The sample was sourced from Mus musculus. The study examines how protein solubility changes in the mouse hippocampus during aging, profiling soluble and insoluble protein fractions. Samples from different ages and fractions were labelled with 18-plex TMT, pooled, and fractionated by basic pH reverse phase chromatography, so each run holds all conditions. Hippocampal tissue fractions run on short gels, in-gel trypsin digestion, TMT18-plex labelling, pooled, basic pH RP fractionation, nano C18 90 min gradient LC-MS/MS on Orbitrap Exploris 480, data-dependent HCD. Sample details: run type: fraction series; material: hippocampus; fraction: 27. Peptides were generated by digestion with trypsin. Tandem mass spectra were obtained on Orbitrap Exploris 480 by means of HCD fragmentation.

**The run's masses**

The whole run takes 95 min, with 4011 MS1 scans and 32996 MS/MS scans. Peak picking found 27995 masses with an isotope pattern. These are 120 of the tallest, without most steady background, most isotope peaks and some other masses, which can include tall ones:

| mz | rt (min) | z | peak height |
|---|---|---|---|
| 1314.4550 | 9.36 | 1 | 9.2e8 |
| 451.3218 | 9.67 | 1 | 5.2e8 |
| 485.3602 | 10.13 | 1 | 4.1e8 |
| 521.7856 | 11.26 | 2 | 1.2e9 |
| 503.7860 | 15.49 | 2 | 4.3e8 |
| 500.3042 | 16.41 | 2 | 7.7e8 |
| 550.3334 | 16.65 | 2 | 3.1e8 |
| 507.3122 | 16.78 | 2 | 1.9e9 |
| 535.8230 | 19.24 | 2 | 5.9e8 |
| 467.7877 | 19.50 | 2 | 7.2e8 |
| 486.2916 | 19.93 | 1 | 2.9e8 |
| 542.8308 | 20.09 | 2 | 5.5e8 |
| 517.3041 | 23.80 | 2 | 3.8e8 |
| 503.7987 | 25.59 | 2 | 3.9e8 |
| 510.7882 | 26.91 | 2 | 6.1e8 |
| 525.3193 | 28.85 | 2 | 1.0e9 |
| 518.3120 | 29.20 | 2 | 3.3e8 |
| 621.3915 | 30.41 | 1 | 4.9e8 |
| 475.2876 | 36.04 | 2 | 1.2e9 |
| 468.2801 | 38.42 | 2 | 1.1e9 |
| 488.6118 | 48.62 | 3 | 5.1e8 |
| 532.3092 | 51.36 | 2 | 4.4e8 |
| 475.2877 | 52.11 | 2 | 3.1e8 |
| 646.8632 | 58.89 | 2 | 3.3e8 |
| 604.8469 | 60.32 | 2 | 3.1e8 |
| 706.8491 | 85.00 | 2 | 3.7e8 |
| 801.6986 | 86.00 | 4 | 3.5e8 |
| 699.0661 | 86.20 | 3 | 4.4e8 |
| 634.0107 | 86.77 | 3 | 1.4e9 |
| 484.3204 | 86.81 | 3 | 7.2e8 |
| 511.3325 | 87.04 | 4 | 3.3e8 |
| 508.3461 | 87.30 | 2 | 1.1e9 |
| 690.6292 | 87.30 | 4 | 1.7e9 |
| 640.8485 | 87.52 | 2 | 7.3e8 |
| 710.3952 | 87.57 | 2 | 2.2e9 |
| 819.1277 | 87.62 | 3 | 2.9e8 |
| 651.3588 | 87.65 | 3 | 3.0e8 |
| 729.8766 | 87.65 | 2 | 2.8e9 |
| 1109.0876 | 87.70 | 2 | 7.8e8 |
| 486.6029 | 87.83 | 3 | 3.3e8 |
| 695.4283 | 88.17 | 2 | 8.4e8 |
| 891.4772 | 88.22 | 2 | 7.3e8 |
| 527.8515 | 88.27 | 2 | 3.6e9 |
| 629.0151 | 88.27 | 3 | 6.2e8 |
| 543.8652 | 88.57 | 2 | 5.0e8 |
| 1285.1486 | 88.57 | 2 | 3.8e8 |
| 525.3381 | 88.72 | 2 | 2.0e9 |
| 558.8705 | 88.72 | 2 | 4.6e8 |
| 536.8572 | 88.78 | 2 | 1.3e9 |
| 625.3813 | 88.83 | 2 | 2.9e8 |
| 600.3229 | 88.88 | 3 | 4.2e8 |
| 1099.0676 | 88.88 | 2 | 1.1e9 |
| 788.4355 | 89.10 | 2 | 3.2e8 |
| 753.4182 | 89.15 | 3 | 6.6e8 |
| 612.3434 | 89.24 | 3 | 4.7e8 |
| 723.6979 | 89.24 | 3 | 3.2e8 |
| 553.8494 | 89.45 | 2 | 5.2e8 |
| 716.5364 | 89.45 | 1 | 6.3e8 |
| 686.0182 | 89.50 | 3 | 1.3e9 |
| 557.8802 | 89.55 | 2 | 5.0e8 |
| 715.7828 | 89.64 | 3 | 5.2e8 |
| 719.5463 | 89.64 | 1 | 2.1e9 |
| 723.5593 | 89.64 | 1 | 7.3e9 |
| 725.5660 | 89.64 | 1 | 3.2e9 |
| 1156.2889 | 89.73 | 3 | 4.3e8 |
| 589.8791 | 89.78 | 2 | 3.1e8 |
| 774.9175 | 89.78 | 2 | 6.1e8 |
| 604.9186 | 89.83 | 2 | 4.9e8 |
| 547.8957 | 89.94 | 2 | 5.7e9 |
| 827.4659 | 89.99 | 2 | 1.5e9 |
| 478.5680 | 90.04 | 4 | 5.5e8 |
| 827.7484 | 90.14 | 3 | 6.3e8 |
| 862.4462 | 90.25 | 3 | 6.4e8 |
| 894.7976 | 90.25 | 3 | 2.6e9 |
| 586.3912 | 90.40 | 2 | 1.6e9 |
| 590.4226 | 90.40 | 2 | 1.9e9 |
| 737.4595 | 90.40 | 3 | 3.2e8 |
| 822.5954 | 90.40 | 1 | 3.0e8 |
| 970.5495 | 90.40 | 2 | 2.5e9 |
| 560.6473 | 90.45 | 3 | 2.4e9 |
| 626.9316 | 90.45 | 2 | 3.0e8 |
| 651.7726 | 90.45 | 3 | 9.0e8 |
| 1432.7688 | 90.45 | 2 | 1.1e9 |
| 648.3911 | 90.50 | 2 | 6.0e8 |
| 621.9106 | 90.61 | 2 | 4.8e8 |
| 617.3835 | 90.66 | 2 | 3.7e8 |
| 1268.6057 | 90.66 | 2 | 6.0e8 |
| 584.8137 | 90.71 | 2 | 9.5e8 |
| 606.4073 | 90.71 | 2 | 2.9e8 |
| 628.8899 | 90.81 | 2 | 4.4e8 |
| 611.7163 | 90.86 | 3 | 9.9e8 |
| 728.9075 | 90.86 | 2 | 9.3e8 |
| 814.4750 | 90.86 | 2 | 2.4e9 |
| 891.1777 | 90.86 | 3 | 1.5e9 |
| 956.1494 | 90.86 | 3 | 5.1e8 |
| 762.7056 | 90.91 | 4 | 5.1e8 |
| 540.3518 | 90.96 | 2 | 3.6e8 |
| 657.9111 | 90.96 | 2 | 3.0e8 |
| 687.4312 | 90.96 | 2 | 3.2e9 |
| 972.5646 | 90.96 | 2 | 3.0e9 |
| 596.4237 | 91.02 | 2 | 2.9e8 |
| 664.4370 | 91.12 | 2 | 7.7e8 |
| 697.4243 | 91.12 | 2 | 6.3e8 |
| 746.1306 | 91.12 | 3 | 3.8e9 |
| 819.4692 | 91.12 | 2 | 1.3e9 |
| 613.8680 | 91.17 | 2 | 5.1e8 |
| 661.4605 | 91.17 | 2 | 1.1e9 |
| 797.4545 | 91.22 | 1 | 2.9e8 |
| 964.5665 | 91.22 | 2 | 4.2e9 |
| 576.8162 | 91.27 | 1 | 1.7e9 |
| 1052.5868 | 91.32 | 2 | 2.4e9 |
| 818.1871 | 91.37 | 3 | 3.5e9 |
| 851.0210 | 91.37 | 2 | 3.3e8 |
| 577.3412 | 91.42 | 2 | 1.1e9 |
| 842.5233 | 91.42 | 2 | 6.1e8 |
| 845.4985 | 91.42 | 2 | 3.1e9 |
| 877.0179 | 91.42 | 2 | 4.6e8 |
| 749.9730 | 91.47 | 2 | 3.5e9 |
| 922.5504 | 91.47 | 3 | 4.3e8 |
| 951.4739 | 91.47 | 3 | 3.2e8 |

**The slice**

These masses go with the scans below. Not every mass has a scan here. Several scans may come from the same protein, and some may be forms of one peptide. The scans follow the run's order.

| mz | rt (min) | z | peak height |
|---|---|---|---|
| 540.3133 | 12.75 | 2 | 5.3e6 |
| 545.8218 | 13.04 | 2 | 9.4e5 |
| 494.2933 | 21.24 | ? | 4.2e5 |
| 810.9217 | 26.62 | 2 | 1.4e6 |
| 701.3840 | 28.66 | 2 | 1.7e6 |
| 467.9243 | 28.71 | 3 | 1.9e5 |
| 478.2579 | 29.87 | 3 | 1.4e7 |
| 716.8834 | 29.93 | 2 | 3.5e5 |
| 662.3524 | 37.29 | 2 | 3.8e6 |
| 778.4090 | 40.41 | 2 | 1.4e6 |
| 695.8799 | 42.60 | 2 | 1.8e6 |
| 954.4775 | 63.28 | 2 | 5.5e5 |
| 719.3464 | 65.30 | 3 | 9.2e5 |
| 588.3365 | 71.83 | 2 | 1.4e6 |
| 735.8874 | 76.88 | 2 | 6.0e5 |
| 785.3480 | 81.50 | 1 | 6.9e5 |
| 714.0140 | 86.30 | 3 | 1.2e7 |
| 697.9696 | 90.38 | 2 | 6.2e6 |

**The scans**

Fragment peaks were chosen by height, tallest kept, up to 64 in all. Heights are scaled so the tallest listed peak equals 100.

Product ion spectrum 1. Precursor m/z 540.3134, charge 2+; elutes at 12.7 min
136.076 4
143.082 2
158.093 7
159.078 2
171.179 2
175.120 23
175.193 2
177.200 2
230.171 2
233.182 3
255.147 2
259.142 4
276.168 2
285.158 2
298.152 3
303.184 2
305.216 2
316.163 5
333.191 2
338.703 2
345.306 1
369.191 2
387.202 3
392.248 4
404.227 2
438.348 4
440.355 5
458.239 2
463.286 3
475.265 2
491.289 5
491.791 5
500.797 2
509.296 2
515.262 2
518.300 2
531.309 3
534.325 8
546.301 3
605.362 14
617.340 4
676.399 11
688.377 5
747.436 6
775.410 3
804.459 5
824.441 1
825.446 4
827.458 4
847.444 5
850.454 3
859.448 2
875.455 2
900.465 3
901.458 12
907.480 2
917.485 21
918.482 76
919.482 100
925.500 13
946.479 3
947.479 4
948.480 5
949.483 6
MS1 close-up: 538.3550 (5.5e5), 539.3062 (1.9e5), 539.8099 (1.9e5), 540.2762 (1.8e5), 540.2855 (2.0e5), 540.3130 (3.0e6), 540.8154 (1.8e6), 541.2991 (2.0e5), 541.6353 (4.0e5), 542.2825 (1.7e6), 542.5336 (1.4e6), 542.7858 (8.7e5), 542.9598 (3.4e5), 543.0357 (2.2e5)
Best hit: (+304.21)-SAAAAAGTR
Confidence: almost certain
Other contenders: none in contention
Source protein: Heterogeneous nuclear ribonucleoprotein D-like (Hnrnpdl, D3YTQ3)
Labelled peaks: 158.09 y1-17, 175.12 y1, 259.14 y2-17, 276.17 y2, 285.16 AAAA internal, 305.22 tag ion, 316.16 y3-17, 333.19 y3, 387.20 y4-17, 392.25 b1, 404.23 y4, 458.24 y5-17, 463.29 b2, 475.27 y5, 531.31 precursor-18(2+), 534.33 b3, 546.30 y6, 605.36 b4, 617.34 y7, 676.40 b5, 688.38 y8, 747.44 b6, 804.46 b7

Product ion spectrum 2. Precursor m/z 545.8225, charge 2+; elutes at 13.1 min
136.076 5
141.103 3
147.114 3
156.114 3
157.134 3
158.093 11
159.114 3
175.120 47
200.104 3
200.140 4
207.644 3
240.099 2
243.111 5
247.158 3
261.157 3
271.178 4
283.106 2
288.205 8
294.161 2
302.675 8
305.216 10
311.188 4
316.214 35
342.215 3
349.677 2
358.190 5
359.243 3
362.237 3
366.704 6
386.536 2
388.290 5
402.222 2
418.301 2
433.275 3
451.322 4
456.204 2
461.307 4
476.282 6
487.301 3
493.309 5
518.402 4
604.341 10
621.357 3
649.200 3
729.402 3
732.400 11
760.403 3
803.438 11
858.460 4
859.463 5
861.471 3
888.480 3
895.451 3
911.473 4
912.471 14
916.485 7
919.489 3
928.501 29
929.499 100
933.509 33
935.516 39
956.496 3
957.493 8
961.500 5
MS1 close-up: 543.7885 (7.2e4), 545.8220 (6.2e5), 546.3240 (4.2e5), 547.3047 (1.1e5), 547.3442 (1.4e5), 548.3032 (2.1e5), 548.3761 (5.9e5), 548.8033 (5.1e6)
Best hit: (+304.21)-GNQQALR
Confidence: almost certain
Other contenders: none in contention
Source protein: V-type proton ATPase subunit a (Tcirg1, Q91W06)
Labelled peaks: 158.09 y1-17, 175.12 y1, 271.18 y2-17, 288.21 y2, 305.22 tag ion, 342.22 y3-17, 359.24 y3, 362.24 b1, 476.28 b2, 487.30 y4, 604.34 b3, 729.40 y6, 732.40 b4, 803.44 b5

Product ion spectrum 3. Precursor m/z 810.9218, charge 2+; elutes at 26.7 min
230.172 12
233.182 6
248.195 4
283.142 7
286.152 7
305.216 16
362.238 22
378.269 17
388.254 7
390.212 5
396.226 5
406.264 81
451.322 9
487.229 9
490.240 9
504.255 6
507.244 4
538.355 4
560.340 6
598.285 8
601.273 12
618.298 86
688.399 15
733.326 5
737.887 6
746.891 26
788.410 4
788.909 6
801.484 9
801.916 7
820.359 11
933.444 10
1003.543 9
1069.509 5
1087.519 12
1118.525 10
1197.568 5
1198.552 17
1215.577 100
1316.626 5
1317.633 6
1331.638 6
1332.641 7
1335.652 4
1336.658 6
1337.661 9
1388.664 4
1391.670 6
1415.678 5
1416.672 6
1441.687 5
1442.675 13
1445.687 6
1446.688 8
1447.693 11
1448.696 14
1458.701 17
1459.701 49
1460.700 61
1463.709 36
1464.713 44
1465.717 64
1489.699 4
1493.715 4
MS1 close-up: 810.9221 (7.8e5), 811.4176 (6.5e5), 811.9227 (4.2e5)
Best hit: (+304.21)-TPGQLSDNNSRQ
Confidence: almost certain
Other contenders: none in contention
Source protein: Vacuolar protein sorting-associated protein 26B (Vps26b, Q8C0E2)
Labelled peaks: 283.14 PGQ internal, 286.15 y2-17, 305.22 tag ion, 378.27 a1, 390.21 y3, 396.23 PGQL internal, 406.26 b1, 487.23 y4-17, 504.26 y4, 560.34 b3, 598.29 PGQLSD internal, 601.27 y5-17, 618.30 y5, 688.40 b4, 733.33 y6, 737.89 b11(2+), 801.48 b5, 801.92 precursor-18(2+), 820.36 y7, 933.44 y8, 1003.54 b7, 1118.53 y10, 1197.57 y11-18, 1198.55 y11-17, 1215.58 y11

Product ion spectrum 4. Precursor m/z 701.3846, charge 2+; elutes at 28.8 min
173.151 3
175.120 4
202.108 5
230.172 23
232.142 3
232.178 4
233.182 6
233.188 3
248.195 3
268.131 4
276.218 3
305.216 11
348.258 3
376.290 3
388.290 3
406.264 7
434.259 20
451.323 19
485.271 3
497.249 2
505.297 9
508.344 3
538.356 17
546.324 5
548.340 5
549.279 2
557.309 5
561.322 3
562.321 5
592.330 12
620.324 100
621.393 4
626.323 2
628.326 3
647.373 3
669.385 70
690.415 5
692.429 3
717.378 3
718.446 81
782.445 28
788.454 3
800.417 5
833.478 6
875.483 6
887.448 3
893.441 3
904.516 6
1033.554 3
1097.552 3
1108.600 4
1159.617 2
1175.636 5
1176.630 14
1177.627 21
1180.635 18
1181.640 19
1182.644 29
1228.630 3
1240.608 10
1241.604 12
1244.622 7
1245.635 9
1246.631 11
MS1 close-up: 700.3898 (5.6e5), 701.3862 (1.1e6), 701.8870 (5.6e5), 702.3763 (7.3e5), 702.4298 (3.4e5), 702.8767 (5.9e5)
Best hit: (+304.21)-EADPM(+15.99)SK(+304.21)
Confidence: almost certain
Other contenders: none in contention
Source protein: Synaptobrevin homolog YKT6 (Ykt6, Q9CQW1)
Labelled peaks: 305.22 tag ion, 406.26 a1, 434.26 b1, 451.32 y1, 505.30 b2, 538.36 y2, 592.33 a3, 620.32 b3, 621.39 y3-64, 669.39 precursor-64(2+), 717.38 b4, 718.45 y4-64, 782.45 y4, 800.42 b5-64, 833.48 y5-64, 887.45 b6-64, 904.52 y6-64

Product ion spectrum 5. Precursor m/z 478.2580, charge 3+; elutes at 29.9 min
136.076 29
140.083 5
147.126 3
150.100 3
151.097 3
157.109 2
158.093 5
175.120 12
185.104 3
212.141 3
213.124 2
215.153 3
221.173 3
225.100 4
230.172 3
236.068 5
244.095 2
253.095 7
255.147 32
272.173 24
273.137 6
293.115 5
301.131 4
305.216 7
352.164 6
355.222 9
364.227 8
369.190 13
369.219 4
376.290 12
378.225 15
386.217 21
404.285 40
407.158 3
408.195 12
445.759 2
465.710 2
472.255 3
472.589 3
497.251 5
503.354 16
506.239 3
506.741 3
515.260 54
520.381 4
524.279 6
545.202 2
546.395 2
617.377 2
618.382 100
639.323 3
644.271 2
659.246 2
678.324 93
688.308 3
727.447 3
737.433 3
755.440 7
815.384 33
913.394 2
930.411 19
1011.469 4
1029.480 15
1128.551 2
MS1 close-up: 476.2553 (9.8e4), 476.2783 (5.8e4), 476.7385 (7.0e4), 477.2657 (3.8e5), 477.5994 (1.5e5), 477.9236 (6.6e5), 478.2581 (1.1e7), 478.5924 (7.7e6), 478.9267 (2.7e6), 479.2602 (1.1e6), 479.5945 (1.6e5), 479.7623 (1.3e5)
Best hit: (+304.21)-VVDHYENPR
Confidence: almost certain
Other contenders: none in contention
Source protein: Iron-sulfur cluster assembly enzyme ISCU (Iscu, Q9D7P6)
Labelled peaks: 136.08 immonium Y, 157.11 y1-18, 158.09 y1-17, 175.12 y1, 225.10 DH-28 internal, 244.10 EN internal, 253.10 DH internal, 255.15 y2-17, 272.17 y2, 273.14 HY-28 internal, 293.12 YE internal, 301.13 HY internal, 305.22 tag ion, 352.16 VDH internal, 369.19 y3-17, 369.22 b4-18(2+), 376.29 a1, 378.23 b4(2+), 386.22 y3, 404.29 b1, 407.16 YEN internal, 408.20 y6(2+), 465.71 y7(2+), 472.26 precursor-18(3+), 472.59 precursor-18(3+) iso1, 497.25 y4-18, 503.35 b2, 506.24 y8-18(2+), 506.74 y8-18(2+) iso1, 515.26 y4, 524.28 b6(2+), 545.20 DHYE internal, 618.38 b3, 678.32 y5, 727.45 a4, 737.43 b4-18, 755.44 b4, 815.38 y6, 930.41 y7, 1011.47 y8-18, 1029.48 y8

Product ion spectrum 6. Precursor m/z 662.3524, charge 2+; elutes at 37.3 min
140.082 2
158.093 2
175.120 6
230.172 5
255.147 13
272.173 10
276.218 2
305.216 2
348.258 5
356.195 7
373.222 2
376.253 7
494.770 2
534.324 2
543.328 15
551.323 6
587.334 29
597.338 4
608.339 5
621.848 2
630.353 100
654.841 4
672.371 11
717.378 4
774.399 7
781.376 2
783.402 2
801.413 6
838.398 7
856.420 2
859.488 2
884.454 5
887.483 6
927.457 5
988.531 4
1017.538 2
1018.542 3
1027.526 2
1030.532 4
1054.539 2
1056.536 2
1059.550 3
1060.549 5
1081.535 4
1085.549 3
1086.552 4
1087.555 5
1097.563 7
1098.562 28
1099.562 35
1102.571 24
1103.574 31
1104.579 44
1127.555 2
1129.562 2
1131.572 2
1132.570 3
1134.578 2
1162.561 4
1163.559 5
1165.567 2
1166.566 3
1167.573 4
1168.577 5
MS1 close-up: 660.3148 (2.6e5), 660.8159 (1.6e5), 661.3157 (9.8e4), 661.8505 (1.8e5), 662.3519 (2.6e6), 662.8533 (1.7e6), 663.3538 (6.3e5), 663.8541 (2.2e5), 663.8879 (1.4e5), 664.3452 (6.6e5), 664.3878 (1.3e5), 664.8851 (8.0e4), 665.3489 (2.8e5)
Best hit: (+304.21)-AM(+15.99)EEGLTPR
Confidence: almost certain
Other contenders: none in contention
Source protein: Methionine--tRNA ligase, cytoplasmic (Mars1, Q68FL6)
Labelled peaks: 158.09 y1-17, 175.12 y1, 255.15 y2-17, 272.17 y2, 305.22 tag ion, 348.26 a1, 356.20 y3-17, 373.22 y3, 376.25 b1, 543.33 y5, 630.35 precursor-64(2+), 672.37 y6, 717.38 b4-64, 774.40 b5-64, 781.38 b4, 783.40 y7-18, 801.41 y7, 838.40 b5, 884.45 y8-64, 887.48 b6-64, 988.53 b7-64, 1131.57 b8-18

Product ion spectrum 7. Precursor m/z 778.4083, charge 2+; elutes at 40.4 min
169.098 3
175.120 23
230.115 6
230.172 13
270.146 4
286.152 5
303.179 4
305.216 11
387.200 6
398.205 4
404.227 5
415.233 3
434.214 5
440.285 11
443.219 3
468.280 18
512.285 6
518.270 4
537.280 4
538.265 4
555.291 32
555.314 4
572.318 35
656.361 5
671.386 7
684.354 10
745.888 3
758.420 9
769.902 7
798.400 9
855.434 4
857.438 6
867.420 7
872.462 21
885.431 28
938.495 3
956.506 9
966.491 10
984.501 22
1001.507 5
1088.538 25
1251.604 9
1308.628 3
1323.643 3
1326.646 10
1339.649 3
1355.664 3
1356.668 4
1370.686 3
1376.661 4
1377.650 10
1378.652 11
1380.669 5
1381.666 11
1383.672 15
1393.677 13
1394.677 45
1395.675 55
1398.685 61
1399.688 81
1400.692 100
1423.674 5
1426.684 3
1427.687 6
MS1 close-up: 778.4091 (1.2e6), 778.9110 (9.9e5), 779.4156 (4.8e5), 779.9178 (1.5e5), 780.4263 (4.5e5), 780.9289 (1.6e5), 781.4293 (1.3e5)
Best hit: (+304.21)-YSENSVPATQR
Confidence: almost certain
Other contenders: none in contention
Source protein: Gene model 561, (NCBI) (Smim26, Q3V460)
Labelled peaks: 175.12 y1, 270.15 PAT internal, 286.15 y2-17, 303.18 y2, 305.22 tag ion, 387.20 y3-17, 398.21 NSVP internal, 404.23 y3, 440.29 a1, 468.28 b1, 555.29 y5-17, 555.31 b2, 572.32 y5, 656.36 a3, 671.39 y6, 684.35 b3, 758.42 y7, 769.90 precursor-17(2+), 798.40 b4, 855.43 y8-17, 857.44 a5, 867.42 b5-18, 872.46 y8, 885.43 b5, 956.51 a6, 966.49 b6-18, 984.50 b6, 1001.51 y9, 1088.54 y10

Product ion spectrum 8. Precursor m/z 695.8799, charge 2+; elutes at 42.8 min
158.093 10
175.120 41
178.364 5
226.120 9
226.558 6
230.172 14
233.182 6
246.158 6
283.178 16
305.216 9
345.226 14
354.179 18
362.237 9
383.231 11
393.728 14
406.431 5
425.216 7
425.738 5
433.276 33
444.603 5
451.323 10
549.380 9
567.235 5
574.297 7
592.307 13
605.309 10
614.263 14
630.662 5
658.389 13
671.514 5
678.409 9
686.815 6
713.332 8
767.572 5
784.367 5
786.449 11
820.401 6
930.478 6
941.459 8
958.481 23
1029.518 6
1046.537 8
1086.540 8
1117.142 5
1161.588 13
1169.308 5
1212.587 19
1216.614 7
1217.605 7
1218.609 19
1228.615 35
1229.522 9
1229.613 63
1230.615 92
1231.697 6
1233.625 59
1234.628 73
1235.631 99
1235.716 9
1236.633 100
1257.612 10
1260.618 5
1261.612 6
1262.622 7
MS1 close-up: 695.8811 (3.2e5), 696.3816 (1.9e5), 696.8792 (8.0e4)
Best hit: (+304.21)-GAPQQMEVAR
Confidence: almost certain
Other contenders: none in contention
Source protein: Far upstream element (FUSE) binding protein 3 (Fubp3, Q3TIX6)
Labelled peaks: 158.09 y1-17, 175.12 y1, 246.16 y2, 305.22 tag ion, 345.23 y3, 362.24 b1, 433.28 b2, 605.31 y5, 658.39 b4, 786.45 b5, 941.46 y8-17, 958.48 y8, 1029.52 y9, 1046.54 b7

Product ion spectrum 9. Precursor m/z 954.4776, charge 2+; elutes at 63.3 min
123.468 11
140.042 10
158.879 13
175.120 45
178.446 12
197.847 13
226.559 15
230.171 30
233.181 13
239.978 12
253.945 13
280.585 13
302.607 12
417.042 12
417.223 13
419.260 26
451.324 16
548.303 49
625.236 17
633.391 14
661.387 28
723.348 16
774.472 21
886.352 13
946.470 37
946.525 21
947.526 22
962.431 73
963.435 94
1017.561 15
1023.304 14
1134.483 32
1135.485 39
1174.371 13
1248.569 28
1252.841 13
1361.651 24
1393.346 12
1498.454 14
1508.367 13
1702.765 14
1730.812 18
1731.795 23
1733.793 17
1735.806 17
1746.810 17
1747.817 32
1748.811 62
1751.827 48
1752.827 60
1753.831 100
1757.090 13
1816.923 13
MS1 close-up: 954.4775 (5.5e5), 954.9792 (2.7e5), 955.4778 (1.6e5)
Best hit: (+304.21)-NELLGDAGNSSENQR
Confidence: almost certain
Other contenders: none in contention
Source protein: Vesicle transport through interaction with t-SNAREs homolog 1A (Vti1a, O89116)
Labelled peaks: 175.12 y1, 417.22 y3, 419.26 b1, 548.30 b2, 633.39 a3, 661.39 b3, 774.47 b4, 946.53 b6, 947.53 b6 iso1, 962.43 y9, 1017.56 b7, 1134.48 y11, 1135.49 y11 iso1

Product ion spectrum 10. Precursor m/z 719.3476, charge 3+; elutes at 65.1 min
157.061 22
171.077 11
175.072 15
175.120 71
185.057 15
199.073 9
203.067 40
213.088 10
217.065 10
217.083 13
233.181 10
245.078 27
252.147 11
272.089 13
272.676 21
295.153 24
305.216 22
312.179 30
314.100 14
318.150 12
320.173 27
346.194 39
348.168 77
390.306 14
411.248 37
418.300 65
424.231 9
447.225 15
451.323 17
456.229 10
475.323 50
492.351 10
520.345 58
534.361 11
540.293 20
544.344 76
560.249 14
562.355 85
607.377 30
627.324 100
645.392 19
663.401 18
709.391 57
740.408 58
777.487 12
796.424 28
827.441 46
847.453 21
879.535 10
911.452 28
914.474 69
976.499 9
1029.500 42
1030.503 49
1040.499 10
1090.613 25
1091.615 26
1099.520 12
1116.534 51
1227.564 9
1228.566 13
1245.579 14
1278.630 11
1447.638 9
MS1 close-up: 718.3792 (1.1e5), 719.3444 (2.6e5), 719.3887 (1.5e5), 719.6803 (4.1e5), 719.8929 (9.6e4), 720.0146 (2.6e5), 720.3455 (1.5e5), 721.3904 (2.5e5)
Best hit: (+304.21)-IGSM(+15.99)SDESDSSLSEVHR
Confidence: almost certain
Other contenders: none in contention
Source protein: a variant or close relative of Kinesin-like protein KIF21A (Kif21a, Q9QXL2)
Labelled peaks: 157.06 SS-18 internal, 175.07 SS internal, 175.12 y1, 185.06 SD-18 internal, 199.07 ES-18 internal, 203.07 SD internal, 217.08 ES internal, 245.08 DE internal, 295.15 y2-17, 305.22 tag ion, 312.18 y2, 390.31 a1, 411.25 y3, 418.30 b1, 475.32 b2, 534.36 a3, 540.29 y4, 544.34 b3-18, 562.36 b3, 627.32 y5, 645.39 b4-64, 709.39 b4, 740.41 y6, 796.42 b5, 827.44 y7, 847.45 b6-64, 911.45 b6, 914.47 y8, 976.50 b7-64, 1029.50 y9, 1030.50 y9 iso1, 1040.50 b7, 1116.53 y10, 1227.56 y11-18, 1228.57 y11-18 iso1, 1245.58 y11, 1447.64 y13

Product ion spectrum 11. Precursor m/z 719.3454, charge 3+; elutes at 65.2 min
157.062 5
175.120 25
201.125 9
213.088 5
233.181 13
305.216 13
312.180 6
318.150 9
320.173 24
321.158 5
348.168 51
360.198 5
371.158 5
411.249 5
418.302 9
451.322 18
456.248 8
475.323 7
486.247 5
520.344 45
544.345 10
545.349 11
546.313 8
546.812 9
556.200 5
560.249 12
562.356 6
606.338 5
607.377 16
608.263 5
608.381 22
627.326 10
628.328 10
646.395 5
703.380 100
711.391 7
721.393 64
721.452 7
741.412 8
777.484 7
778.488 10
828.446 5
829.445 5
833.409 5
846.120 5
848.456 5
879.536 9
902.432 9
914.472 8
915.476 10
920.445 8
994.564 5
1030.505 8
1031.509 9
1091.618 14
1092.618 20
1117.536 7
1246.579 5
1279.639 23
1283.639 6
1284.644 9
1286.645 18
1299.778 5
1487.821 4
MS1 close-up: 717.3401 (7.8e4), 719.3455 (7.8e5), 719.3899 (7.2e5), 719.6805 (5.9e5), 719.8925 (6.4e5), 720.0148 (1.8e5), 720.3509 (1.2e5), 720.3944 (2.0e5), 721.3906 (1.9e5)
The same precursor as scan 10 and at about the same time. The peaks in common include scan 10's b1, b2, b3, y1, y2, y3, y5 and y8.
Best hit: (+304.21)-IGSM(+15.99)SDESDSSLSEVHR
Confidence: highly likely
Other contenders: none in contention
Source protein: a variant or close relative of Kinesin-like protein KIF21A (Kif21a, Q9QXL2)
Labelled peaks: 175.12 y1, 305.22 tag ion, 312.18 y2, 411.25 y3, 418.30 b1, 475.32 b2, 544.35 b3-18, 562.36 b3, 627.33 y5, 914.47 y8

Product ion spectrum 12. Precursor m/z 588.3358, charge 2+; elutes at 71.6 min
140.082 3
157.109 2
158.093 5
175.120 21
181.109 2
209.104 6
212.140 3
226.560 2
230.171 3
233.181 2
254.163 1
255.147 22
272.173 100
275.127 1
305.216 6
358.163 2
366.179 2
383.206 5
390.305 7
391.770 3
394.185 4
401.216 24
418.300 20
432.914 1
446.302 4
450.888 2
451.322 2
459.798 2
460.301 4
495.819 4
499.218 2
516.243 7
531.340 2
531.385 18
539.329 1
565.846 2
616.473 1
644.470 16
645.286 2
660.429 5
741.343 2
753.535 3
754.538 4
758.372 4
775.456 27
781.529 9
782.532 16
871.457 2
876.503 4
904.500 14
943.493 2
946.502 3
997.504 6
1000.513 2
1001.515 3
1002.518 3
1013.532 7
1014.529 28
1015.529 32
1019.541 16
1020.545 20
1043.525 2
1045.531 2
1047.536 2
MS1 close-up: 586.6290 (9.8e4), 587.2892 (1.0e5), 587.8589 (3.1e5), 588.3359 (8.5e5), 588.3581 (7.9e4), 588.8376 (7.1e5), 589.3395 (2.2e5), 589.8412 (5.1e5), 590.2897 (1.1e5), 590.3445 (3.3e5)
Best hit: (+304.21)-LLEDEPR
Confidence: almost certain
Other contenders: none in contention
Source protein: AT-rich interactive domain-containing protein 1B (Arid1b, E9Q4N7) (or a close relative)
Labelled peaks: 157.11 y1-18, 158.09 y1-17, 175.12 y1, 254.16 y2-18, 255.15 y2-17, 272.17 y2, 305.22 tag ion, 358.16 LED internal, 383.21 y3-18, 390.31 a1, 401.22 y3, 418.30 b1, 499.22 y4-17, 516.24 y4, 531.39 b2, 645.29 y5, 660.43 b3, 741.34 y6-17, 758.37 y6, 775.46 b4, 876.50 a5, 904.50 b5

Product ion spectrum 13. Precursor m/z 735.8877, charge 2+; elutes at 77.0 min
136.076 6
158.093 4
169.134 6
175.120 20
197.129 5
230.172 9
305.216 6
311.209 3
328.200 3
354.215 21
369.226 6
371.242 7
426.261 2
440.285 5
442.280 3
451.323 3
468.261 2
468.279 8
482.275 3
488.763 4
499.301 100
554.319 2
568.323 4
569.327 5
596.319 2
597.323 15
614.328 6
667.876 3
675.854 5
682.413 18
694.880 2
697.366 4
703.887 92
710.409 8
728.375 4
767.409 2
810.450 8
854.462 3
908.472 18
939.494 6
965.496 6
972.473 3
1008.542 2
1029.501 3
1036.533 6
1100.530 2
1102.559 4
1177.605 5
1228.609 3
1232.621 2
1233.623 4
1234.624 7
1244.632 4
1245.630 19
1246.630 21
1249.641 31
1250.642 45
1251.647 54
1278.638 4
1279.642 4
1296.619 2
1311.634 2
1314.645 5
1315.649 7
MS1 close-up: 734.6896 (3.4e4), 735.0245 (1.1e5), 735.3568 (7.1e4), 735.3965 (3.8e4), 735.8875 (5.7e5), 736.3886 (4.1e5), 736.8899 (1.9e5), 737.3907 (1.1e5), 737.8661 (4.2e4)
Best hit: (+304.21)-YEIM(+15.99)DGAPVR
Confidence: almost certain
Other contenders: none in contention
Source protein: Vacuolar protein sorting-associated protein 26B (Vps26b, Q8C0E2)
Labelled peaks: 136.08 immonium Y, 158.09 y1-17, 175.12 y1, 305.22 tag ion, 354.22 y3-17, 371.24 y3, 440.29 a1, 442.28 y4, 468.28 b1, 482.28 y5-17, 499.30 y5, 569.33 a2, 596.32 y6-18, 597.32 b2, 614.33 y6, 682.41 a3, 697.37 y7-64, 703.89 precursor-64(2+), 710.41 b3, 810.45 y8-64, 908.47 b5-64, 939.49 y9-64, 965.50 b6-64, 972.47 b5, 1029.50 b6, 1036.53 b7-64, 1100.53 b7, 1278.64 b9-18, 1279.64 b9-18 iso1

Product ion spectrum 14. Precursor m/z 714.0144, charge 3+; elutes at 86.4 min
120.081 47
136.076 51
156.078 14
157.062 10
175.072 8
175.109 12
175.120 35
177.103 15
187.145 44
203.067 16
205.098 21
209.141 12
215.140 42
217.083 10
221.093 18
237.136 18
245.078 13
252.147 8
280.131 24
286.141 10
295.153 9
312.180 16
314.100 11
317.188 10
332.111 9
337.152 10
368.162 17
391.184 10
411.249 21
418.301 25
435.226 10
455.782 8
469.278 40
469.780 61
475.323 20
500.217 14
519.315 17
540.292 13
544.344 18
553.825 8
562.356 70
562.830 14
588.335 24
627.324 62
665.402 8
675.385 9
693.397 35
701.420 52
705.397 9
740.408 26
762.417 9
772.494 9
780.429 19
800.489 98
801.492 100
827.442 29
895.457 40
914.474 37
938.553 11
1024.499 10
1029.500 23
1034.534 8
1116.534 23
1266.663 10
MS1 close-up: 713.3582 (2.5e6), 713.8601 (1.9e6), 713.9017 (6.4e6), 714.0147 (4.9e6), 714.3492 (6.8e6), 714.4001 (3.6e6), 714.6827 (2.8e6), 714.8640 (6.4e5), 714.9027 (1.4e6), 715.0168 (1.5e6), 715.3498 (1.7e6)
Relative to scan 11, the neutral mass is about 15.99 Da lighter. The peaks in common include that scan's b1, b2, b3, y1, y2, y3, y5 and y8.
Best hit: (+304.21)-IGSMSDESDSSLSEVHR
Confidence: almost certain
Other contenders: none in contention
Source protein: a variant or close relative of Kinesin-like protein KIF21A (Kif21a, Q9QXL2)
Labelled peaks: 175.12 y1, 295.15 y2-17, 312.18 y2, 314.10 SDE-18 internal, 332.11 SDE internal, 411.25 y3, 418.30 b1, 475.32 b2, 540.29 y4, 544.34 b3-18, 562.36 b3, 627.32 y5, 665.40 a4, 675.39 b4-18, 693.40 b4, 740.41 y6, 762.42 b5-18, 780.43 b5, 827.44 y7, 895.46 b6, 914.47 y8, 1024.50 b7, 1029.50 y9, 1116.53 y10

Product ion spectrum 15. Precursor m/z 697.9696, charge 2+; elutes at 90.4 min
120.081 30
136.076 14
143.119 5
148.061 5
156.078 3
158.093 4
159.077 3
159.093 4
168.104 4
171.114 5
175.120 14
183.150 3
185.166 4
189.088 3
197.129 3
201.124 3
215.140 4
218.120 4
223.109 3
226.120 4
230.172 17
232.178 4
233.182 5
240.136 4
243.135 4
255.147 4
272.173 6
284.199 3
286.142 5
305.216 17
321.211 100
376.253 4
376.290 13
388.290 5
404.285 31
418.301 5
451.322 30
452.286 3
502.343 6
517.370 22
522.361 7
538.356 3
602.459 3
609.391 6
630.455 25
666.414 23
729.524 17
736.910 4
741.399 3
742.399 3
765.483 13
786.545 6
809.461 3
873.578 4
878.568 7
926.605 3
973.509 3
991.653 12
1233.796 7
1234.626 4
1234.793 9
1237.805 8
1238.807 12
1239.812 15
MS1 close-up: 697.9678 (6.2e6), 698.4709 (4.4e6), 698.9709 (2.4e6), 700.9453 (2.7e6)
Best hit: (+304.21)-VLLVGSAK(+304.21)
Confidence: almost certain
Other contenders: none in contention
Source protein: Tryptophan--tRNA ligase, mitochondrial (Wars2, Q9CYK1)
Labelled peaks: 305.22 tag ion, 376.29 a1, 404.29 b1, 451.32 y1, 517.37 b2, 522.36 y2, 602.46 a3, 609.39 y3, 630.46 b3, 666.41 y4, 729.52 b4, 765.48 y5, 786.55 b5, 873.58 b6, 878.57 y6, 926.61 b7-18, 991.65 y7

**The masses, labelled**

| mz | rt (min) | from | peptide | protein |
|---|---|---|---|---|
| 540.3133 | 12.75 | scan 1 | (+304.21)-SAAAAAGTR | Hnrnpdl |
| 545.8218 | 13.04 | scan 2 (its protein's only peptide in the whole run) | (+304.21)-GNQQALR | Tcirg1 (rests on one peptide) |
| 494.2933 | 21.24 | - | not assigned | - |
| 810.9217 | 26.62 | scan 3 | (+304.21)-TPGQLSDNNSRQ | Vps26b |
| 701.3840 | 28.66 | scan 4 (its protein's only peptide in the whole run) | (+304.21)-EADPM(+15.99)SK(+304.21) | Ykt6 (rests on one peptide) |
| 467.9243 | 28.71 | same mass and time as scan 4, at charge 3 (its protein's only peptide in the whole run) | (+304.21)-EADPM(+15.99)SK(+304.21) | Ykt6 (rests on one peptide) |
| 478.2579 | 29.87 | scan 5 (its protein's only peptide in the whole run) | (+304.21)-VVDHYENPR | Iscu (rests on one peptide) |
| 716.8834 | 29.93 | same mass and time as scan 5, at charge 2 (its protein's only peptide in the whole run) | (+304.21)-VVDHYENPR | Iscu (rests on one peptide) |
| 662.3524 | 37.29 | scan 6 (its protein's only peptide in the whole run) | (+304.21)-AM(+15.99)EEGLTPR | Mars1 (rests on one peptide) |
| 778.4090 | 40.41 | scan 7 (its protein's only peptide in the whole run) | (+304.21)-YSENSVPATQR | Smim26 (rests on one peptide) |
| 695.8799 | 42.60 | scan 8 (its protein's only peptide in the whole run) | (+304.21)-GAPQQMEVAR | Fubp3 (rests on one peptide) |
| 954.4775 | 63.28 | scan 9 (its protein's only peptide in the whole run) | (+304.21)-NELLGDAGNSSENQR | Vti1a (rests on one peptide) |
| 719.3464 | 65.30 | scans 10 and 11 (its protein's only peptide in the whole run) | (+304.21)-IGSM(+15.99)SDESDSSLSEVHR | a variant or close relative of Kif21a (rests on one peptide) |
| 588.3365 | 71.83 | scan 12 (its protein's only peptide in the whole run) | (+304.21)-LLEDEPR | Arid1b (or a close relative) (rests on one peptide) |
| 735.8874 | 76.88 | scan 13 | (+304.21)-YEIM(+15.99)DGAPVR | Vps26b |
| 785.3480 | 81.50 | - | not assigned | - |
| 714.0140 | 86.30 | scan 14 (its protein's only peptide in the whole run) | (+304.21)-IGSMSDESDSSLSEVHR | a variant or close relative of Kif21a (rests on one peptide) |
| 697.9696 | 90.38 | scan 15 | (+304.21)-VLLVGSAK(+304.21) | Wars2 |

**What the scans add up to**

- Scans 3 and 13: 2 peptides of Vacuolar protein sorting-associated protein 26B (Vps26b, Q8C0E2). These scans cover residues 231-240 and 325-336 of its 336 residues.